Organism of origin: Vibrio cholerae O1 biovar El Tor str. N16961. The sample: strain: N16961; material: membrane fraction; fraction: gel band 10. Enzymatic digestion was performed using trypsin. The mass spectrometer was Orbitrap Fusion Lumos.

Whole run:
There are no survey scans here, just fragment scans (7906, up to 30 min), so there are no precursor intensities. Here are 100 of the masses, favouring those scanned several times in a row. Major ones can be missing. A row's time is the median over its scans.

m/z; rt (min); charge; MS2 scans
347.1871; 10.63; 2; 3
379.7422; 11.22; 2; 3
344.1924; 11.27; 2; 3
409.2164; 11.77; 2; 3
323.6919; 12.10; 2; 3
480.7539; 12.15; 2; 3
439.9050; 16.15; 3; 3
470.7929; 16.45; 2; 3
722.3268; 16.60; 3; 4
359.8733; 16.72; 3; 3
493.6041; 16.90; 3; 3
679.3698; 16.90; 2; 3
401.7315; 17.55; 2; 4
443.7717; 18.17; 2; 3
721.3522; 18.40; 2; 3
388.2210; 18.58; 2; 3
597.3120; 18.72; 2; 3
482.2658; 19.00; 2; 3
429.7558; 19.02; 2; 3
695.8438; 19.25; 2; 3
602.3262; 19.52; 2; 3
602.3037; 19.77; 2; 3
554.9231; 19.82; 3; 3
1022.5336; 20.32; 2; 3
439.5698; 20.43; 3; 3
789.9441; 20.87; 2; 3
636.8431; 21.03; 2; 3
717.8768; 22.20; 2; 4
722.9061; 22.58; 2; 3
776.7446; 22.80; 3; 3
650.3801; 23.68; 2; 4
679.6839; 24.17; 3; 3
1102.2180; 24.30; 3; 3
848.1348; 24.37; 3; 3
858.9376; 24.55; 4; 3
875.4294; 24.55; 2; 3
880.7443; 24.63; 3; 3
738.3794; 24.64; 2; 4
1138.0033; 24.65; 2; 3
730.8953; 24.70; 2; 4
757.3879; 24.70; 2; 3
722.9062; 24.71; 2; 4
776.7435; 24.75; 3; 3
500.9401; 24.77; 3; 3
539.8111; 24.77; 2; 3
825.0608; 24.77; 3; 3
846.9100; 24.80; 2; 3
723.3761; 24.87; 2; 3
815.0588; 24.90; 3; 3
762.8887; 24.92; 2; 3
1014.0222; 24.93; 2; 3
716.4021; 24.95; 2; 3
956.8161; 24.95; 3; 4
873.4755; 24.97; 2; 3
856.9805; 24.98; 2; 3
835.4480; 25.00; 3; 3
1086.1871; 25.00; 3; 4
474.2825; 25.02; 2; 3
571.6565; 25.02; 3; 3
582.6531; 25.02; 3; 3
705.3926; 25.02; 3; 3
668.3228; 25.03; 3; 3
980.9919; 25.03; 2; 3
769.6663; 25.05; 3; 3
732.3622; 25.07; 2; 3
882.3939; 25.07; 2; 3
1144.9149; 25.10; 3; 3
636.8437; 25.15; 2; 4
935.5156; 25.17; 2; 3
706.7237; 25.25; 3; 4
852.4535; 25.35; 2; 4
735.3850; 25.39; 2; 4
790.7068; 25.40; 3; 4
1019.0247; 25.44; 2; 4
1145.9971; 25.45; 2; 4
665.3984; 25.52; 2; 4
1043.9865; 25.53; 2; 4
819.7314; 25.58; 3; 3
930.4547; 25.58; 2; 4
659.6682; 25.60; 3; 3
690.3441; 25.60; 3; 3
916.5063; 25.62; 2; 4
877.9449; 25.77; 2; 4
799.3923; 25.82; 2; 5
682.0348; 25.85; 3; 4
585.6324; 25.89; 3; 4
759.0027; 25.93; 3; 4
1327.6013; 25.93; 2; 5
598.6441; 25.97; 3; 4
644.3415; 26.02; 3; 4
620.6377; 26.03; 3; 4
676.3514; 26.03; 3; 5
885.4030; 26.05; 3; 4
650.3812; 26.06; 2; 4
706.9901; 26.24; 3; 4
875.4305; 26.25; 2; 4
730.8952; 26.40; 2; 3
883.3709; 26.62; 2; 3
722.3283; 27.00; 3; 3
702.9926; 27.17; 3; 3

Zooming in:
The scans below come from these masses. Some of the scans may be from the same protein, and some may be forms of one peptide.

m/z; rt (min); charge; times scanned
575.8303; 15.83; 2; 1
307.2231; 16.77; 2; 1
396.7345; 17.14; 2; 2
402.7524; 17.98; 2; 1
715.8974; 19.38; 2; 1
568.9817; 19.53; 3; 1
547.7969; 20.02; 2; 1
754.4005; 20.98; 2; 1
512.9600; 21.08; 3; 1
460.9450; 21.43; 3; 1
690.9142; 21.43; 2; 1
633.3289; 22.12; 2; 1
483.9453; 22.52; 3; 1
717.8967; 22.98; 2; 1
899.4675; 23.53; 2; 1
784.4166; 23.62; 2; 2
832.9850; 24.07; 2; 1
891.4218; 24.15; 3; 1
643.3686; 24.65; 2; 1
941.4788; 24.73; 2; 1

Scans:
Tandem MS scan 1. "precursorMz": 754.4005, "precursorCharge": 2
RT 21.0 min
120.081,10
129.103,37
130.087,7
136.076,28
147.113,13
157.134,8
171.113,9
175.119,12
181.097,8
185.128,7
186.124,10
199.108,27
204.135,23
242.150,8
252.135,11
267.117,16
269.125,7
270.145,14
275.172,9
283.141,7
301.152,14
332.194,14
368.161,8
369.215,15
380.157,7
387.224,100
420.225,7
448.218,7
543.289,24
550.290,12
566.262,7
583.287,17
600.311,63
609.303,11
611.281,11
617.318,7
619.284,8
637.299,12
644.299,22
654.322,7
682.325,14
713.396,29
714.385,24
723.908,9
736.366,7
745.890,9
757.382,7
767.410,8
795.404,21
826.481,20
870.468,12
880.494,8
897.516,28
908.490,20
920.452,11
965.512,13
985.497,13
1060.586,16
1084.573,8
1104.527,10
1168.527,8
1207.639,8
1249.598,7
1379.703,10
Match: KGDFYALLGPNGAGK
Conf.: high
Also possible: none close
Peaks accounted for: 147.113 [y1], 204.135 [y2], 275.172 [y3], 332.194 [y4], 543.289 [y6], 600.311 [y7], 713.396 [y8], 826.481 [y9], 897.516 [y10], 1060.586 [y11], 1207.639 [y12], 1379.703 [y14], 186.124 [b2], 301.152 [b3], 448.218 [b4], 611.281 [b5], 682.325 [b6], 795.404 [b7], 908.490 [b8], 965.512 [b9], 617.318 [b12^2], 129.103 [y1-H2O], 130.087 [y1-NH3], 583.287 [y7-NH3], 880.494 [y10-NH3], 283.141 [b3-H2O], 420.225 [a4], 654.322 [a6], 767.410 [a7], 745.890 [precursor-NH3^2], 157.134 [internal AL-CO], 171.113 [internal LG], 185.128 [internal AL], 269.125 [internal GPN], 120.081 [Imm-F], 136.076 [Imm-Y]

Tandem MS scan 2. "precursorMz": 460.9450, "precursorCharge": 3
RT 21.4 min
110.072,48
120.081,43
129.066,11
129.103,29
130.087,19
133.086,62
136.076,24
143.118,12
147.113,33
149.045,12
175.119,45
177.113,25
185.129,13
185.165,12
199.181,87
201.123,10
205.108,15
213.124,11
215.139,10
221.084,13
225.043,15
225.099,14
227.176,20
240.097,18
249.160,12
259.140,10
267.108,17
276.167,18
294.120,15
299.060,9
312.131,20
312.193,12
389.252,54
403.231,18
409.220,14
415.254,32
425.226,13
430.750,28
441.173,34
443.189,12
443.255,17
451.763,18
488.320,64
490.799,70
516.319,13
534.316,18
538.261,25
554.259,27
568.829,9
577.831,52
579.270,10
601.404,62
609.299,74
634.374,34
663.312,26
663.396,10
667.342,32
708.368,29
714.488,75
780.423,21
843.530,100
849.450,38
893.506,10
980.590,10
Match: LLSSHELLVLTR
Conf.: high
Also possible: none close
Peaks accounted for: 175.119 [y1], 276.167 [y2], 389.252 [y3], 488.320 [y4], 601.404 [y5], 714.488 [y6], 843.530 [y7], 980.590 [y8], 490.799 [y8^2], 534.316 [y9^2], 577.831 [y10^2], 634.374 [y11^2], 227.176 [b2], 667.342 [b6], 780.423 [b7], 893.506 [b8], 259.140 [y2-NH3], 568.829 [y10-H2O^2], 199.181 [a2], 201.123 [internal LS], 215.139 [internal LT], 225.099 [internal SH], 267.108 [internal HE], 294.120 [internal SSH-H2O], 312.131 [internal SSH], 441.173 [internal SSHE], 110.072 [Imm-H]

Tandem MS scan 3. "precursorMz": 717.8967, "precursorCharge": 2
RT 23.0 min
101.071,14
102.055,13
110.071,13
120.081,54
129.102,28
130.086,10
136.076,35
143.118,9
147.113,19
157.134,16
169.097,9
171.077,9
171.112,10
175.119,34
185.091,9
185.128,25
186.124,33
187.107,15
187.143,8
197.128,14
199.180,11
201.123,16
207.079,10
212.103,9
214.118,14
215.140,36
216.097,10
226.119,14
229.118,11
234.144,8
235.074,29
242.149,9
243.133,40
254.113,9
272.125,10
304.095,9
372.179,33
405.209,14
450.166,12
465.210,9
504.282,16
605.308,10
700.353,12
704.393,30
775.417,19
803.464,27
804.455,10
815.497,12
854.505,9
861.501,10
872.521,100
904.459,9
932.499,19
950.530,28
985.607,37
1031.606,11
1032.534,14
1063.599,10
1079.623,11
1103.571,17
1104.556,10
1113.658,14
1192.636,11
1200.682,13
Match: LEELFVSIVNSGK
Conf.: high
Also possible: none close
Peaks accounted for: 147.113 [y1], 405.209 [y4], 504.282 [y5], 704.393 [y7], 803.464 [y8], 950.530 [y9], 1063.599 [y10], 1192.636 [y11], 243.133 [b2], 372.179 [b3], 129.102 [y1-H2O], 130.086 [y1-NH3], 186.124 [y2-H2O], 187.107 [y2-NH3], 215.140 [a2], 102.055 [Imm-E], 120.081 [Imm-F]

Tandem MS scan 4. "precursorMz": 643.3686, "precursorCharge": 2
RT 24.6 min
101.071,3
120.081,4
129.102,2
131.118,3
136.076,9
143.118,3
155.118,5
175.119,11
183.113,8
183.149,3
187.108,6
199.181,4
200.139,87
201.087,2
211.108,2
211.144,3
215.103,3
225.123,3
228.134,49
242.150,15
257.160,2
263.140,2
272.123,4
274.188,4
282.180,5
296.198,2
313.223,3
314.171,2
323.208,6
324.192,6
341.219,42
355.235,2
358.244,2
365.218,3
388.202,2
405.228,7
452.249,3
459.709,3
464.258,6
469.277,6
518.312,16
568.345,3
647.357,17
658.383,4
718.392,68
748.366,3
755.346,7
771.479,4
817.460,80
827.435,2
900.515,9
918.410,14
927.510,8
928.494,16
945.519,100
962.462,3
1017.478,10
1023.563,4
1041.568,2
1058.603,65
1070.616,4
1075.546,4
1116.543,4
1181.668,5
Match: NLLQVAELMVR
Conf.: high
Also possible: none close
Peaks accounted for: 175.119 [y1], 274.188 [y2], 405.228 [y3], 518.312 [y4], 647.357 [y5], 718.392 [y6], 817.460 [y7], 945.519 [y8], 1058.603 [y9], 228.134 [b2], 341.219 [b3], 469.277 [b4], 568.345 [b5], 257.160 [y2-NH3], 388.202 [y3-NH3], 927.510 [y8-H2O], 928.494 [y8-NH3], 464.258 [y8-H2O^2], 1041.568 [y9-NH3], 211.108 [b2-NH3], 323.208 [b3-H2O], 324.192 [b3-NH3], 452.249 [b4-NH3], 200.139 [a2], 313.223 [a3], 201.087 [internal AE], 242.150 [internal LQ], 314.171 [internal AEL], 355.235 [internal LLQ], 101.071 [Imm-Q]

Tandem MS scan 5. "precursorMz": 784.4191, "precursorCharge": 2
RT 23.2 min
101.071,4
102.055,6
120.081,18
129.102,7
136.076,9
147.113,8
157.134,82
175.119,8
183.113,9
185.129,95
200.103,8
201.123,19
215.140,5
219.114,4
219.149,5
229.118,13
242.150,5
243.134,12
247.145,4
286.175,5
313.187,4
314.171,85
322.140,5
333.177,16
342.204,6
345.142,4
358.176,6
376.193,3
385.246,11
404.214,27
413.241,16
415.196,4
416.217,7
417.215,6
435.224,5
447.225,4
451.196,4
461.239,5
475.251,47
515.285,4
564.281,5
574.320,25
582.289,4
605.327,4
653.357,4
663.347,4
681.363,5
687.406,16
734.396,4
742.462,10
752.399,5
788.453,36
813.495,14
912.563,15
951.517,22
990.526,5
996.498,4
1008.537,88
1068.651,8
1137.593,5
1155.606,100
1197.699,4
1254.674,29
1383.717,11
Match: ALEVFGYTLVAAGEK
Conf.: high
Also possible: none close
Peaks accounted for: 147.113 [y1], 333.177 [y3], 404.214 [y4], 475.251 [y5], 574.320 [y6], 687.406 [y7], 788.453 [y8], 951.517 [y9], 1008.537 [y10], 1155.606 [y11], 1254.674 [y12], 1383.717 [y13], 185.129 [b2], 314.171 [b3], 413.241 [b4], 129.102 [y1-H2O], 990.526 [y10-H2O], 1137.593 [y11-H2O], 157.134 [a2], 286.175 [a3], 385.246 [a4], 200.103 [internal AAG], 201.123 [internal EV-CO], 215.140 [internal TL], 219.149 [internal VF-CO], 229.118 [internal EV], 242.150 [internal VAA], 243.134 [internal LE], 247.145 [internal VF], 322.140 [internal GYT], 342.204 [internal LEV], 435.224 [internal GYTL], 102.055 [Imm-E], 120.081 [Imm-F], 136.076 [Imm-Y]

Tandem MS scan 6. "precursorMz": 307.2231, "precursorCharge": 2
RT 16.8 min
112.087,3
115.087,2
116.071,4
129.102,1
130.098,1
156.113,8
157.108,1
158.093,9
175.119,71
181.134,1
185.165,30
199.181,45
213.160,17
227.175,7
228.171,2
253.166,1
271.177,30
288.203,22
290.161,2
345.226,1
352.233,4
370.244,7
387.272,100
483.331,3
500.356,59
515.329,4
Match: not identified

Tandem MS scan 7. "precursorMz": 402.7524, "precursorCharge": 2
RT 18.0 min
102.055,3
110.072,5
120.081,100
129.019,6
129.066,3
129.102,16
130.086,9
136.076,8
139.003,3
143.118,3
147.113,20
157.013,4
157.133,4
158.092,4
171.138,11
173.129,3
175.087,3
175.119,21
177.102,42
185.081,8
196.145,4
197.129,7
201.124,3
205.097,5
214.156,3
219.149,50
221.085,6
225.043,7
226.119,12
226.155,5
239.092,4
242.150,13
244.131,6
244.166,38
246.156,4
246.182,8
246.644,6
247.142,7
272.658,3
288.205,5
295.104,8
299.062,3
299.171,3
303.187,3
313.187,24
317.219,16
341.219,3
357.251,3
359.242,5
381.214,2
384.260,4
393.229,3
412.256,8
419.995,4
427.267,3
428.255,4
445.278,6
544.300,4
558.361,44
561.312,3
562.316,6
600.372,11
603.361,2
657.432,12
Match: FVLQAVK
Conf.: high
Also possible: none close
Peaks accounted for: 147.113 [y1], 246.182 [y2], 317.219 [y3], 445.278 [y4], 558.361 [y5], 657.432 [y6], 247.142 [b2], 129.102 [y1-H2O], 130.086 [y1-NH3], 427.267 [y4-H2O], 428.255 [y4-NH3], 219.149 [a2], 214.156 [internal LQ-CO], 242.150 [internal LQ], 299.171 [internal QAV], 313.187 [internal LQA], 341.219 [internal VLQ], 412.256 [internal VLQA], 120.081 [Imm-F]

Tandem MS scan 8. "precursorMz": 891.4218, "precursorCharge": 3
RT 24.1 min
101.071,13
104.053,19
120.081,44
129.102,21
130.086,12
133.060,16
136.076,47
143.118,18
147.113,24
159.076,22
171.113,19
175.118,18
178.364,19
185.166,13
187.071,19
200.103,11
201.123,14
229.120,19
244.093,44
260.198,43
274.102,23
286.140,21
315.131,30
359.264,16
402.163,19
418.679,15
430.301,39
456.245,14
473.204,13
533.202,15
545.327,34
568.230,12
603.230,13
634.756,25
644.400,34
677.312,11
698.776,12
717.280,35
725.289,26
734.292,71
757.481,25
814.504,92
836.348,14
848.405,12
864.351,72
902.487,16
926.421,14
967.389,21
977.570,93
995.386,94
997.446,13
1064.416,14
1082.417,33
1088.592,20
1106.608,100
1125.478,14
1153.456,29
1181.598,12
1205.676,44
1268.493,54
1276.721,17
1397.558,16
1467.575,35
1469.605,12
Match: DTDRDNFMSADQAVEYGLVDAVLK
Conf.: high
Also possible: none close
Peaks accounted for: 147.113 [y1], 260.198 [y2], 359.264 [y3], 430.301 [y4], 545.327 [y5], 644.400 [y6], 757.481 [y7], 814.504 [y8], 977.570 [y9], 1106.608 [y10], 1205.676 [y11], 1276.721 [y12], 603.230 [b5], 717.280 [b6], 864.351 [b7], 995.386 [b8], 1082.417 [b9], 1153.456 [b10], 1268.493 [b11], 634.756 [b11^2], 698.776 [b12^2], 1467.575 [b13], 734.292 [b13^2], 129.102 [y1-H2O], 130.086 [y1-NH3], 1088.592 [y10-H2O], 1064.416 [b9-H2O], 533.202 [b9-NH3^2], 568.230 [b10-H2O^2], 725.289 [b13-H2O^2], 836.348 [a7], 967.389 [a8], 143.118 [internal AV-CO], 159.076 [internal SA], 171.113 [internal AV], 187.071 [internal AD], 200.103 [internal QA], 201.123 [internal VE-CO], 229.120 [internal VE], 244.093 [internal DQ], 274.102 [internal SAD], 286.140 [internal VDA], 315.131 [internal ADQ], 402.163 [internal SADQ], 101.071 [Imm-Q], 104.053 [Imm-M], 120.081 [Imm-F], 136.076 [Imm-Y]

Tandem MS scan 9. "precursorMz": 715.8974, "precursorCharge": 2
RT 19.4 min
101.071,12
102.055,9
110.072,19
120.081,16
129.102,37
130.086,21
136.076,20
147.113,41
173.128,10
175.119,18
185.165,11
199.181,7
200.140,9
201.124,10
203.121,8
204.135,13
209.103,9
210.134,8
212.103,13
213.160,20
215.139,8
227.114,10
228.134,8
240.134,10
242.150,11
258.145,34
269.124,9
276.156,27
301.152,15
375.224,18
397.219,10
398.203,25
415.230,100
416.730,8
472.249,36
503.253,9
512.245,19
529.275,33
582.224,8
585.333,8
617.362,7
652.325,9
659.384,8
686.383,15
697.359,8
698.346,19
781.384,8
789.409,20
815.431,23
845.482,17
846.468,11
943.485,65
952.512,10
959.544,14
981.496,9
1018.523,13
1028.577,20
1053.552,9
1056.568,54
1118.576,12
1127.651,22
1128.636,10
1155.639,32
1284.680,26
Match: SRLDITEQLVEK
Conf.: high
Also possible: none close
Peaks accounted for: 147.113 [y1], 276.156 [y2], 375.224 [y3], 959.544 [y8], 472.249 [b4], 585.333 [b5], 686.383 [b6], 815.431 [b7], 943.485 [b8], 1056.568 [b9], 1155.639 [b10], 1284.680 [b11], 129.102 [y1-H2O], 130.086 [y1-NH3], 258.145 [y2-H2O], 529.275 [y9-NH3^2], 227.114 [b2-NH3], 1028.577 [a9], 185.165 [internal LV-CO], 213.160 [internal LV], 215.139 [internal IT], 242.150 [internal QL], 101.071 [Imm-Q], 102.055 [Imm-E]

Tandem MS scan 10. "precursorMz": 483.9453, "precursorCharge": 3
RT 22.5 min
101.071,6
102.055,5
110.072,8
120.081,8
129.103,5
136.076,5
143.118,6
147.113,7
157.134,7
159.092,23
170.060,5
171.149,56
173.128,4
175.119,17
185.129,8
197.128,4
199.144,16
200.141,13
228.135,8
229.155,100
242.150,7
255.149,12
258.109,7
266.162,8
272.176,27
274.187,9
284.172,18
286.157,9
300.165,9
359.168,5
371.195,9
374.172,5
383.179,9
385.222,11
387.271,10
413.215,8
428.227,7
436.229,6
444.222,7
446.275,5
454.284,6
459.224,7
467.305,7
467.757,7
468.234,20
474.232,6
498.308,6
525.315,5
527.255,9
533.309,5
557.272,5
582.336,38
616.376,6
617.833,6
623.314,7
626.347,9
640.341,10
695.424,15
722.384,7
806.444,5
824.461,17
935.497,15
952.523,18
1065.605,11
Match: VVWLQELGAAVHK
Conf.: high
Also possible: none close
Peaks accounted for: 147.113 [y1], 284.172 [y2], 525.315 [y5], 582.336 [y6], 695.424 [y7], 824.461 [y8], 952.523 [y9], 1065.605 [y10], 533.309 [y10^2], 626.347 [y11^2], 199.144 [b2], 385.222 [b3], 498.308 [b4], 129.103 [y1-H2O], 266.162 [y2-H2O], 935.497 [y9-NH3], 467.757 [y9-H2O^2], 617.833 [y11-NH3^2], 171.149 [a2], 242.150 [internal LQ], 258.109 [internal QE], 286.157 [internal VW], 371.195 [internal LQE], 428.227 [internal WLQ], 557.272 [internal WLQE], 101.071 [Imm-Q], 102.055 [Imm-E], 110.072 [Imm-H], 159.092 [Imm-W]

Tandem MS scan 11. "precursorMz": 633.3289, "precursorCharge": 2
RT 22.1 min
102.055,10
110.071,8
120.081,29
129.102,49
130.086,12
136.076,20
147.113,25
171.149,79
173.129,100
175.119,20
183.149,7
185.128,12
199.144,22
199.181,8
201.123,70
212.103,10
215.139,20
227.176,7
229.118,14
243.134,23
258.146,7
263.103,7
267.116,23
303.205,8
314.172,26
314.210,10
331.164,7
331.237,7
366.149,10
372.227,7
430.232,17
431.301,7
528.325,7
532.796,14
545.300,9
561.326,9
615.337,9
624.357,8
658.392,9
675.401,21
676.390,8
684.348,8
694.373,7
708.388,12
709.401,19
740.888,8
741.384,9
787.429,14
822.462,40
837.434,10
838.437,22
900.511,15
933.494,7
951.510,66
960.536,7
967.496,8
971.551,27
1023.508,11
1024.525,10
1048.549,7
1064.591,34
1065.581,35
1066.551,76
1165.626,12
Match: MYALEIEQLR
Conf.: fairly high
Also possible: none close
Peaks accounted for: 175.119 [y1], 545.300 [y4], 658.392 [y5], 787.429 [y6], 900.511 [y7], 971.551 [y8], 366.149 [b3], 267.116 [a2], 102.055 [Imm-E], 136.076 [Imm-Y]

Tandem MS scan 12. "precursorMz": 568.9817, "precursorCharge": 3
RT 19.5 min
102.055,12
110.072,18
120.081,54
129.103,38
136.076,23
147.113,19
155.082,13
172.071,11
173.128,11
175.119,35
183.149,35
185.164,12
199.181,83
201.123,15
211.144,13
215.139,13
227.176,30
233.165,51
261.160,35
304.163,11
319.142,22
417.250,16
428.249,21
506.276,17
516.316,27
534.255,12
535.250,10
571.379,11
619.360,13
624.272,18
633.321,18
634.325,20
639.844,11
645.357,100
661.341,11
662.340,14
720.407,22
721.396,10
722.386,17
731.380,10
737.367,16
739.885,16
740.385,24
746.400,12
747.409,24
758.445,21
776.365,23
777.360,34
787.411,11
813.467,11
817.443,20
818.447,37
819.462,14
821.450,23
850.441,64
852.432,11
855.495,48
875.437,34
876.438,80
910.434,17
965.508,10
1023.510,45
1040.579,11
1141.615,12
Match: LLAEHTGQPIEVIER
Conf.: high
Also possible: none close
Peaks accounted for: 175.119 [y1], 304.163 [y2], 417.250 [y3], 516.316 [y4], 645.357 [y5], 758.445 [y6], 855.495 [y7], 428.249 [y7^2], 1040.579 [y9], 1141.615 [y10], 639.844 [y11^2], 739.885 [y13^2], 227.176 [b2], 722.386 [b7], 850.441 [b8], 199.181 [a2], 102.055 [Imm-E], 110.072 [Imm-H], 740.385 [y13^2 13C]

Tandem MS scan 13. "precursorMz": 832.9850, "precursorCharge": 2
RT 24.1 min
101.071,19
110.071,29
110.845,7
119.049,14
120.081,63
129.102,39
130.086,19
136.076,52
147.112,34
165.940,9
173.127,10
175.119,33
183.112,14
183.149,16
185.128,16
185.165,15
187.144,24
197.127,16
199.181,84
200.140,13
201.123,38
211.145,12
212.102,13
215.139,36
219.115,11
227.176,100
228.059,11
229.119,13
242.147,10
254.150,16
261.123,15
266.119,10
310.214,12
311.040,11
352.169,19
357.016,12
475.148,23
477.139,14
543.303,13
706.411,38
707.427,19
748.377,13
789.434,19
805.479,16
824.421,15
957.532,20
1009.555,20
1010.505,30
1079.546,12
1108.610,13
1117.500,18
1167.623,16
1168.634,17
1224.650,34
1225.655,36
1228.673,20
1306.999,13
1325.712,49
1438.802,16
Match: ILITGGTGFVGFELIK
Conf.: high
Also possible: none close
Peaks accounted for: 147.112 [y1], 706.411 [y6], 805.479 [y7], 1009.555 [y9], 1167.623 [y11], 1224.650 [y12], 1325.712 [y13], 1438.802 [y14], 227.176 [b2], 129.102 [y1-H2O], 130.086 [y1-NH3], 199.181 [a2], 120.081 [Imm-F], 1168.634 [y11 13C], 1225.655 [y12 13C]

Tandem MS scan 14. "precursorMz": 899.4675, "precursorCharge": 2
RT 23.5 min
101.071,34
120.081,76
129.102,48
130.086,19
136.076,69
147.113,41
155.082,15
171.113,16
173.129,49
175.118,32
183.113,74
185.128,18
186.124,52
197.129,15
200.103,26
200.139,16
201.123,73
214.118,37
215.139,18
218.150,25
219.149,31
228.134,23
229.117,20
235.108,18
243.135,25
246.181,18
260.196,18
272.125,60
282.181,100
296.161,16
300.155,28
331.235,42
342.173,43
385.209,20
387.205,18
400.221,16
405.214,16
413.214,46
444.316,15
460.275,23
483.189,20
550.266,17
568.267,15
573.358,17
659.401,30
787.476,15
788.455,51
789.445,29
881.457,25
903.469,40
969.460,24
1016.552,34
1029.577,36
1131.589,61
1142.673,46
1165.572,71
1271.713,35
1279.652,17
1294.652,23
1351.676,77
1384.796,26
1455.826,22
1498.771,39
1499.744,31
Match: VTVFGYDLDSQLELAK
Conf.: high
Also possible: none close
Peaks accounted for: 147.113 [y1], 218.150 [y2], 331.235 [y3], 460.275 [y4], 573.358 [y5], 788.455 [y7], 903.469 [y8], 1016.552 [y9], 1131.589 [y10], 1294.652 [y11], 1351.676 [y12], 1498.771 [y13], 201.123 [b2], 129.102 [y1-H2O], 130.086 [y1-NH3], 200.139 [y2-H2O], 183.113 [b2-H2O], 282.181 [b3-H2O], 173.129 [a2], 185.128 [internal LA], 215.139 [internal LE-CO], 229.117 [internal DL], 243.135 [internal LE], 405.214 [internal TVFG], 483.189 [internal FGYD], 101.071 [Imm-Q], 120.081 [Imm-F], 136.076 [Imm-Y]
Apparently also in the isolation window: NVQALEIELQSQLALK (2+, m/z 899.01): 214.118 [b2], 260.196 [y2], 413.214 [b4], 444.316 [y4], 1142.673 [y10], 1271.713 [y11], 1384.796 [y12]

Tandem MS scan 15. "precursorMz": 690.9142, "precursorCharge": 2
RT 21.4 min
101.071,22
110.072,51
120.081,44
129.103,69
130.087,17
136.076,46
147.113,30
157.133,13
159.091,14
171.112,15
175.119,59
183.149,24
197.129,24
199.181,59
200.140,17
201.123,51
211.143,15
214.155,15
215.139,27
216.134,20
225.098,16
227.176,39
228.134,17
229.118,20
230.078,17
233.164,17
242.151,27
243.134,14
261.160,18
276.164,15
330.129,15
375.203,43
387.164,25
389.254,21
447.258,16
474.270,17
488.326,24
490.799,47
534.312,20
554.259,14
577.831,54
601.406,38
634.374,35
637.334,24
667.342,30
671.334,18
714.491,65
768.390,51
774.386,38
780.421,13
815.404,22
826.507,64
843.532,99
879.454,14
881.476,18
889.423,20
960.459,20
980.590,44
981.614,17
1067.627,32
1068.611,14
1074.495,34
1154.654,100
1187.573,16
Same neutral mass as scan 2, at another charge and at about the same time. The peaks in common include that scan's y5, y6, y7, y8, y8^2, y9^2, y10^2 and y11^2.
Match: LLSSHELLVLTR
Conf.: high
Also possible: none close
Peaks accounted for: 175.119 [y1], 276.164 [y2], 389.254 [y3], 488.326 [y4], 601.406 [y5], 714.491 [y6], 843.532 [y7], 980.590 [y8], 490.799 [y8^2], 1067.627 [y9], 534.312 [y9^2], 1154.654 [y10], 577.831 [y10^2], 634.374 [y11^2], 227.176 [b2], 667.342 [b6], 780.421 [b7], 447.258 [b8^2], 826.507 [y7-NH3], 199.181 [a2], 197.129 [internal LT-H2O], 201.123 [internal LS], 215.139 [internal LT], 225.098 [internal SH], 243.134 [internal EL], 110.072 [Imm-H]

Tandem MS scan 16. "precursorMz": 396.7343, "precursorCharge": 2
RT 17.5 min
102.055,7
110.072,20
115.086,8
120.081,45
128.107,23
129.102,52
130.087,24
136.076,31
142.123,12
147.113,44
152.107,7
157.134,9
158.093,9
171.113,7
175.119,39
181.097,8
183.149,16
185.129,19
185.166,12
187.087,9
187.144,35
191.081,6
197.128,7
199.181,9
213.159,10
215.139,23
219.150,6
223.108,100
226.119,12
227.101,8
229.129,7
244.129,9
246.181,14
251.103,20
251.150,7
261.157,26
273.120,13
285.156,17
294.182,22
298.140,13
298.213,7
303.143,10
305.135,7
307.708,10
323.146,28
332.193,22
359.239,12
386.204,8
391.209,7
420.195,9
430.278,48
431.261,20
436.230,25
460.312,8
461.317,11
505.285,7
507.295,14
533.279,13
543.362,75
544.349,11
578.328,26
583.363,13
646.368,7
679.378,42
Match: LTGNLFK
Conf.: high
Also possible: none close
Peaks accounted for: 147.113 [y1], 294.182 [y2], 261.157 [y4^2], 578.328 [y5], 679.378 [y6], 215.139 [b2], 386.204 [b4], 129.102 [y1-H2O], 130.087 [y1-NH3], 197.128 [b2-H2O], 187.144 [a2], 273.120 [internal TGN], 285.156 [internal GNL], 120.081 [Imm-F]

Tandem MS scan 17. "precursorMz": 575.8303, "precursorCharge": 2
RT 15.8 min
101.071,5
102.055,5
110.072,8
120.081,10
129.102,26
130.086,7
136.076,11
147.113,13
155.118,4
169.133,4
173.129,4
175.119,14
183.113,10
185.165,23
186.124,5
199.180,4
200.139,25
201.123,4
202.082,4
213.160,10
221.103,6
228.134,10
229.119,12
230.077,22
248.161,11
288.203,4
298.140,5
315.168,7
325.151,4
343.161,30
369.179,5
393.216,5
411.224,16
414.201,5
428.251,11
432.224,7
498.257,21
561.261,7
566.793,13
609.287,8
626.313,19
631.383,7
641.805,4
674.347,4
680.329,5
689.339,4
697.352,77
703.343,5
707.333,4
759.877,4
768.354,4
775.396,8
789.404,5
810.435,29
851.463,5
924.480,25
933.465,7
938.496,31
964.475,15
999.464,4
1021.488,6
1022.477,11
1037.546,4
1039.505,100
Match: IVSGYGGTVAVK
Conf.: medium
Also possible: none close
Peaks accounted for: 147.113 [y1], 631.383 [y7], 851.463 [y9], 938.496 [y10], 213.160 [b2], 129.102 [y1-H2O], 130.086 [y1-NH3], 185.165 [a2], 136.076 [Imm-Y]
Apparently also in the isolation window: IDNIAQSYTK (2+, m/z 576.80): 229.119 [b2], 248.161 [y2], 343.161 [b3], 411.224 [y3], 498.257 [y4], 626.313 [y5], 697.352 [y6], 810.435 [y7], 924.480 [y8], 1039.505 [y9]

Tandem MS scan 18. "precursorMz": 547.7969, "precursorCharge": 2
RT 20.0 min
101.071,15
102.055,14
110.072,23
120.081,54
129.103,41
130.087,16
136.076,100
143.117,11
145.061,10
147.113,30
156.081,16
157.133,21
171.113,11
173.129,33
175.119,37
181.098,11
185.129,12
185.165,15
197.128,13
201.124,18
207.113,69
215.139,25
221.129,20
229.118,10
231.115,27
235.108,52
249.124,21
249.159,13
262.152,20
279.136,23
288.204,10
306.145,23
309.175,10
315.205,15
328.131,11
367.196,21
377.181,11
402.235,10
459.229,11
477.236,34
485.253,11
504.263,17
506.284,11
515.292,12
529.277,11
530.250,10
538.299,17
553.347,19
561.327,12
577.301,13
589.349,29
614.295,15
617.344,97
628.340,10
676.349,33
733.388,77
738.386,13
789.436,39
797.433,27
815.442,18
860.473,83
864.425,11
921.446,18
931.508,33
Match: FTIPAYSPAK
Conf.: high
Also possible: none close
Peaks accounted for: 147.113 [y1], 315.205 [y3], 402.235 [y4], 733.388 [y7], 367.196 [y7^2], 249.124 [b2], 129.103 [y1-H2O], 130.087 [y1-NH3], 201.124 [y2-NH3], 231.115 [b2-H2O], 221.129 [a2], 120.081 [Imm-F], 136.076 [Imm-Y]

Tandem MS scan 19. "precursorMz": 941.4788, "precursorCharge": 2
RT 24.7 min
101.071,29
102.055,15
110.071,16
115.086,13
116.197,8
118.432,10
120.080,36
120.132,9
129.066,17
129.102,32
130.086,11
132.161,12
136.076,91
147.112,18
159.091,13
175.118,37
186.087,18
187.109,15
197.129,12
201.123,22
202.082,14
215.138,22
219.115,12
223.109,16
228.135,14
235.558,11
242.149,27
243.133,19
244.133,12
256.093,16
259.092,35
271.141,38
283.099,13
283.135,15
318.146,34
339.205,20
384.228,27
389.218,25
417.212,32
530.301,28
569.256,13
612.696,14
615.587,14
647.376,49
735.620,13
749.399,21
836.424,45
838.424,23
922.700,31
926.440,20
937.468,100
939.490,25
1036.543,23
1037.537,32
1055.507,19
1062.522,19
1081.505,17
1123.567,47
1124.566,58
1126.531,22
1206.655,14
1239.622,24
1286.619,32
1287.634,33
Match: unidentified
Several fragments fit a peptide of similar m/z: AAQILSEEYGVASDVYSVTSFNELAR (3+, m/z 940.46): 175.118 [y1], 271.141 [b3], 749.399 [y6], 836.424 [y7], 937.468 [y8], 1036.543 [y9], 1123.567 [y10]

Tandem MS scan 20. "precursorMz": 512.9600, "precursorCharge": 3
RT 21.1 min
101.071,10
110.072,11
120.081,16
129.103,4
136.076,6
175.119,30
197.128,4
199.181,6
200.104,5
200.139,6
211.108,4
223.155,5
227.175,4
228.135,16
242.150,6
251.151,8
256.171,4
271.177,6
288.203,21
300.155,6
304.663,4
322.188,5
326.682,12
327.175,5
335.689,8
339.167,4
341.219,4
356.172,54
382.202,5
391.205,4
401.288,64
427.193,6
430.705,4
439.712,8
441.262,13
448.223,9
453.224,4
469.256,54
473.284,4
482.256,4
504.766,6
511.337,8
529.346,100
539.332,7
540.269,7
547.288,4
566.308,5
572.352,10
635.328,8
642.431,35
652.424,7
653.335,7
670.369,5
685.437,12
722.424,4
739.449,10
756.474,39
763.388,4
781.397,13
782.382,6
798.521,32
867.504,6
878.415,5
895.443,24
Match: FAHIPSQNLQLLR
Conf.: high
Also possible: none close
Peaks accounted for: 175.119 [y1], 288.203 [y2], 401.288 [y3], 529.346 [y4], 642.431 [y5], 756.474 [y6], 356.172 [b3], 469.256 [b4], 566.308 [b5], 653.335 [b6], 327.175 [b6^2], 781.397 [b7], 391.205 [b7^2], 895.443 [b8], 448.223 [b8^2], 504.766 [b9^2], 271.177 [y2-NH3], 511.337 [y4-H2O], 739.449 [y6-NH3], 867.504 [y7-NH3], 635.328 [b6-H2O], 763.388 [b7-H2O], 382.202 [b7-H2O^2], 878.415 [b8-NH3], 439.712 [b8-NH3^2], 441.262 [a4], 199.181 [internal LL-CO], 200.139 [internal NL-CO], 223.155 [internal HI-CO], 227.175 [internal LL], 228.135 [internal NL], 242.150 [internal LQ], 251.151 [internal HI], 322.188 [internal AHI], 427.193 [internal PSQN], 101.071 [Imm-Q], 110.072 [Imm-H], 120.081 [Imm-F]

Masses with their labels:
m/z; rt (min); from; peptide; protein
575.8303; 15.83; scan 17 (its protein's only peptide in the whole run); IVSGYGGTVAVK (uncertain); histidine kinase (Q9KSE2), if the peptide is right (rests on one peptide)
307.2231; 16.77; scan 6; unknown; -
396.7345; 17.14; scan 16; LTGNLFK; Glycosyl transferase (Q9KVB2)
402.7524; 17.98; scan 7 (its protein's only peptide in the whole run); FVLQAVK; Uncharacterized protein (Q9KLL4) (rests on one peptide)
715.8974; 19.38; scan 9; SRLDITEQLVEK; TIGR01777 family protein (A0A7Z7YGY2)
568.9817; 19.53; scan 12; LLAEHTGQPIEVIER; clpP
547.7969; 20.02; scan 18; FTIPAYSPAK; Glycosyl transferase (Q9KVB2)
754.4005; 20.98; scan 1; KGDFYALLGPNGAGK; ABC transporter, ATP-binding protein (Q9KUD3)
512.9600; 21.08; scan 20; FAHIPSQNLQLLR; TIGR01777 family protein (A0A7Z7YGY2)
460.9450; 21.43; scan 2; LLSSHELLVLTR; TIGR01777 family protein (A0A7Z7YGY2)
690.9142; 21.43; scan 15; LLSSHELLVLTR; TIGR01777 family protein (A0A7Z7YGY2)
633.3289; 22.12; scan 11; MYALEIEQLR; ABC transporter, ATP-binding protein (Q9KUD3)
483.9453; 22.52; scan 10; VVWLQELGAAVHK; Cytochrome b561, putative (Q9KMS1)
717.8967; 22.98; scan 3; LEELFVSIVNSGK; ABC transporter, ATP-binding protein (Q9KUD3)
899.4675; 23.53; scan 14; VTVFGYDLDSQLELAK; ABC transporter, ATP-binding protein (Q9KUD3)
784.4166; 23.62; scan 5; ALEVFGYTLVAAGEK; Cytochrome b561, putative (Q9KMS1)
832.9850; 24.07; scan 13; ILITGGTGFVGFELIK; TIGR01777 family protein (A0A7Z7YGY2)
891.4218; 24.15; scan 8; DTDRDNFMSADQAVEYGLVDAVLK; clpP
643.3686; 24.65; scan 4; NLLQVAELMVR; nadB
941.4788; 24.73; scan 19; unknown; -

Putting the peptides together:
- Scans 1, 3, 11 and 14: 4 peptides of ABC transporter, ATP-binding protein (VC_0589, Q9KUD3). These scans cover residues 1-10, 29-43, 61-76 and 291-303 of its 305 residues.
- Scans 2, 9, 13, 15 and 20: 4 peptides of TIGR01777 family protein (EYB64_00005, A0A7Z7YGY2). These scans cover residues 3-30, 39-51 and 89-100 of its 304 residues.
- Scans 5 and 10: 2 peptides of Cytochrome b561, putative (VC_A0249, Q9KMS1). These scans cover residues 114-141 of its 177 residues.
- Scans 8 and 12: 2 peptides of ATP-dependent Clp protease proteolytic subunit (clpP, Q9KQS6). These scans cover residues 158-196 of its 200 residues.
- Scans 16 and 18: 2 peptides of Glycosyl transferase (VC_0234, Q9KVB2). These scans cover residues 17-23 and 38-47 of its 262 residues.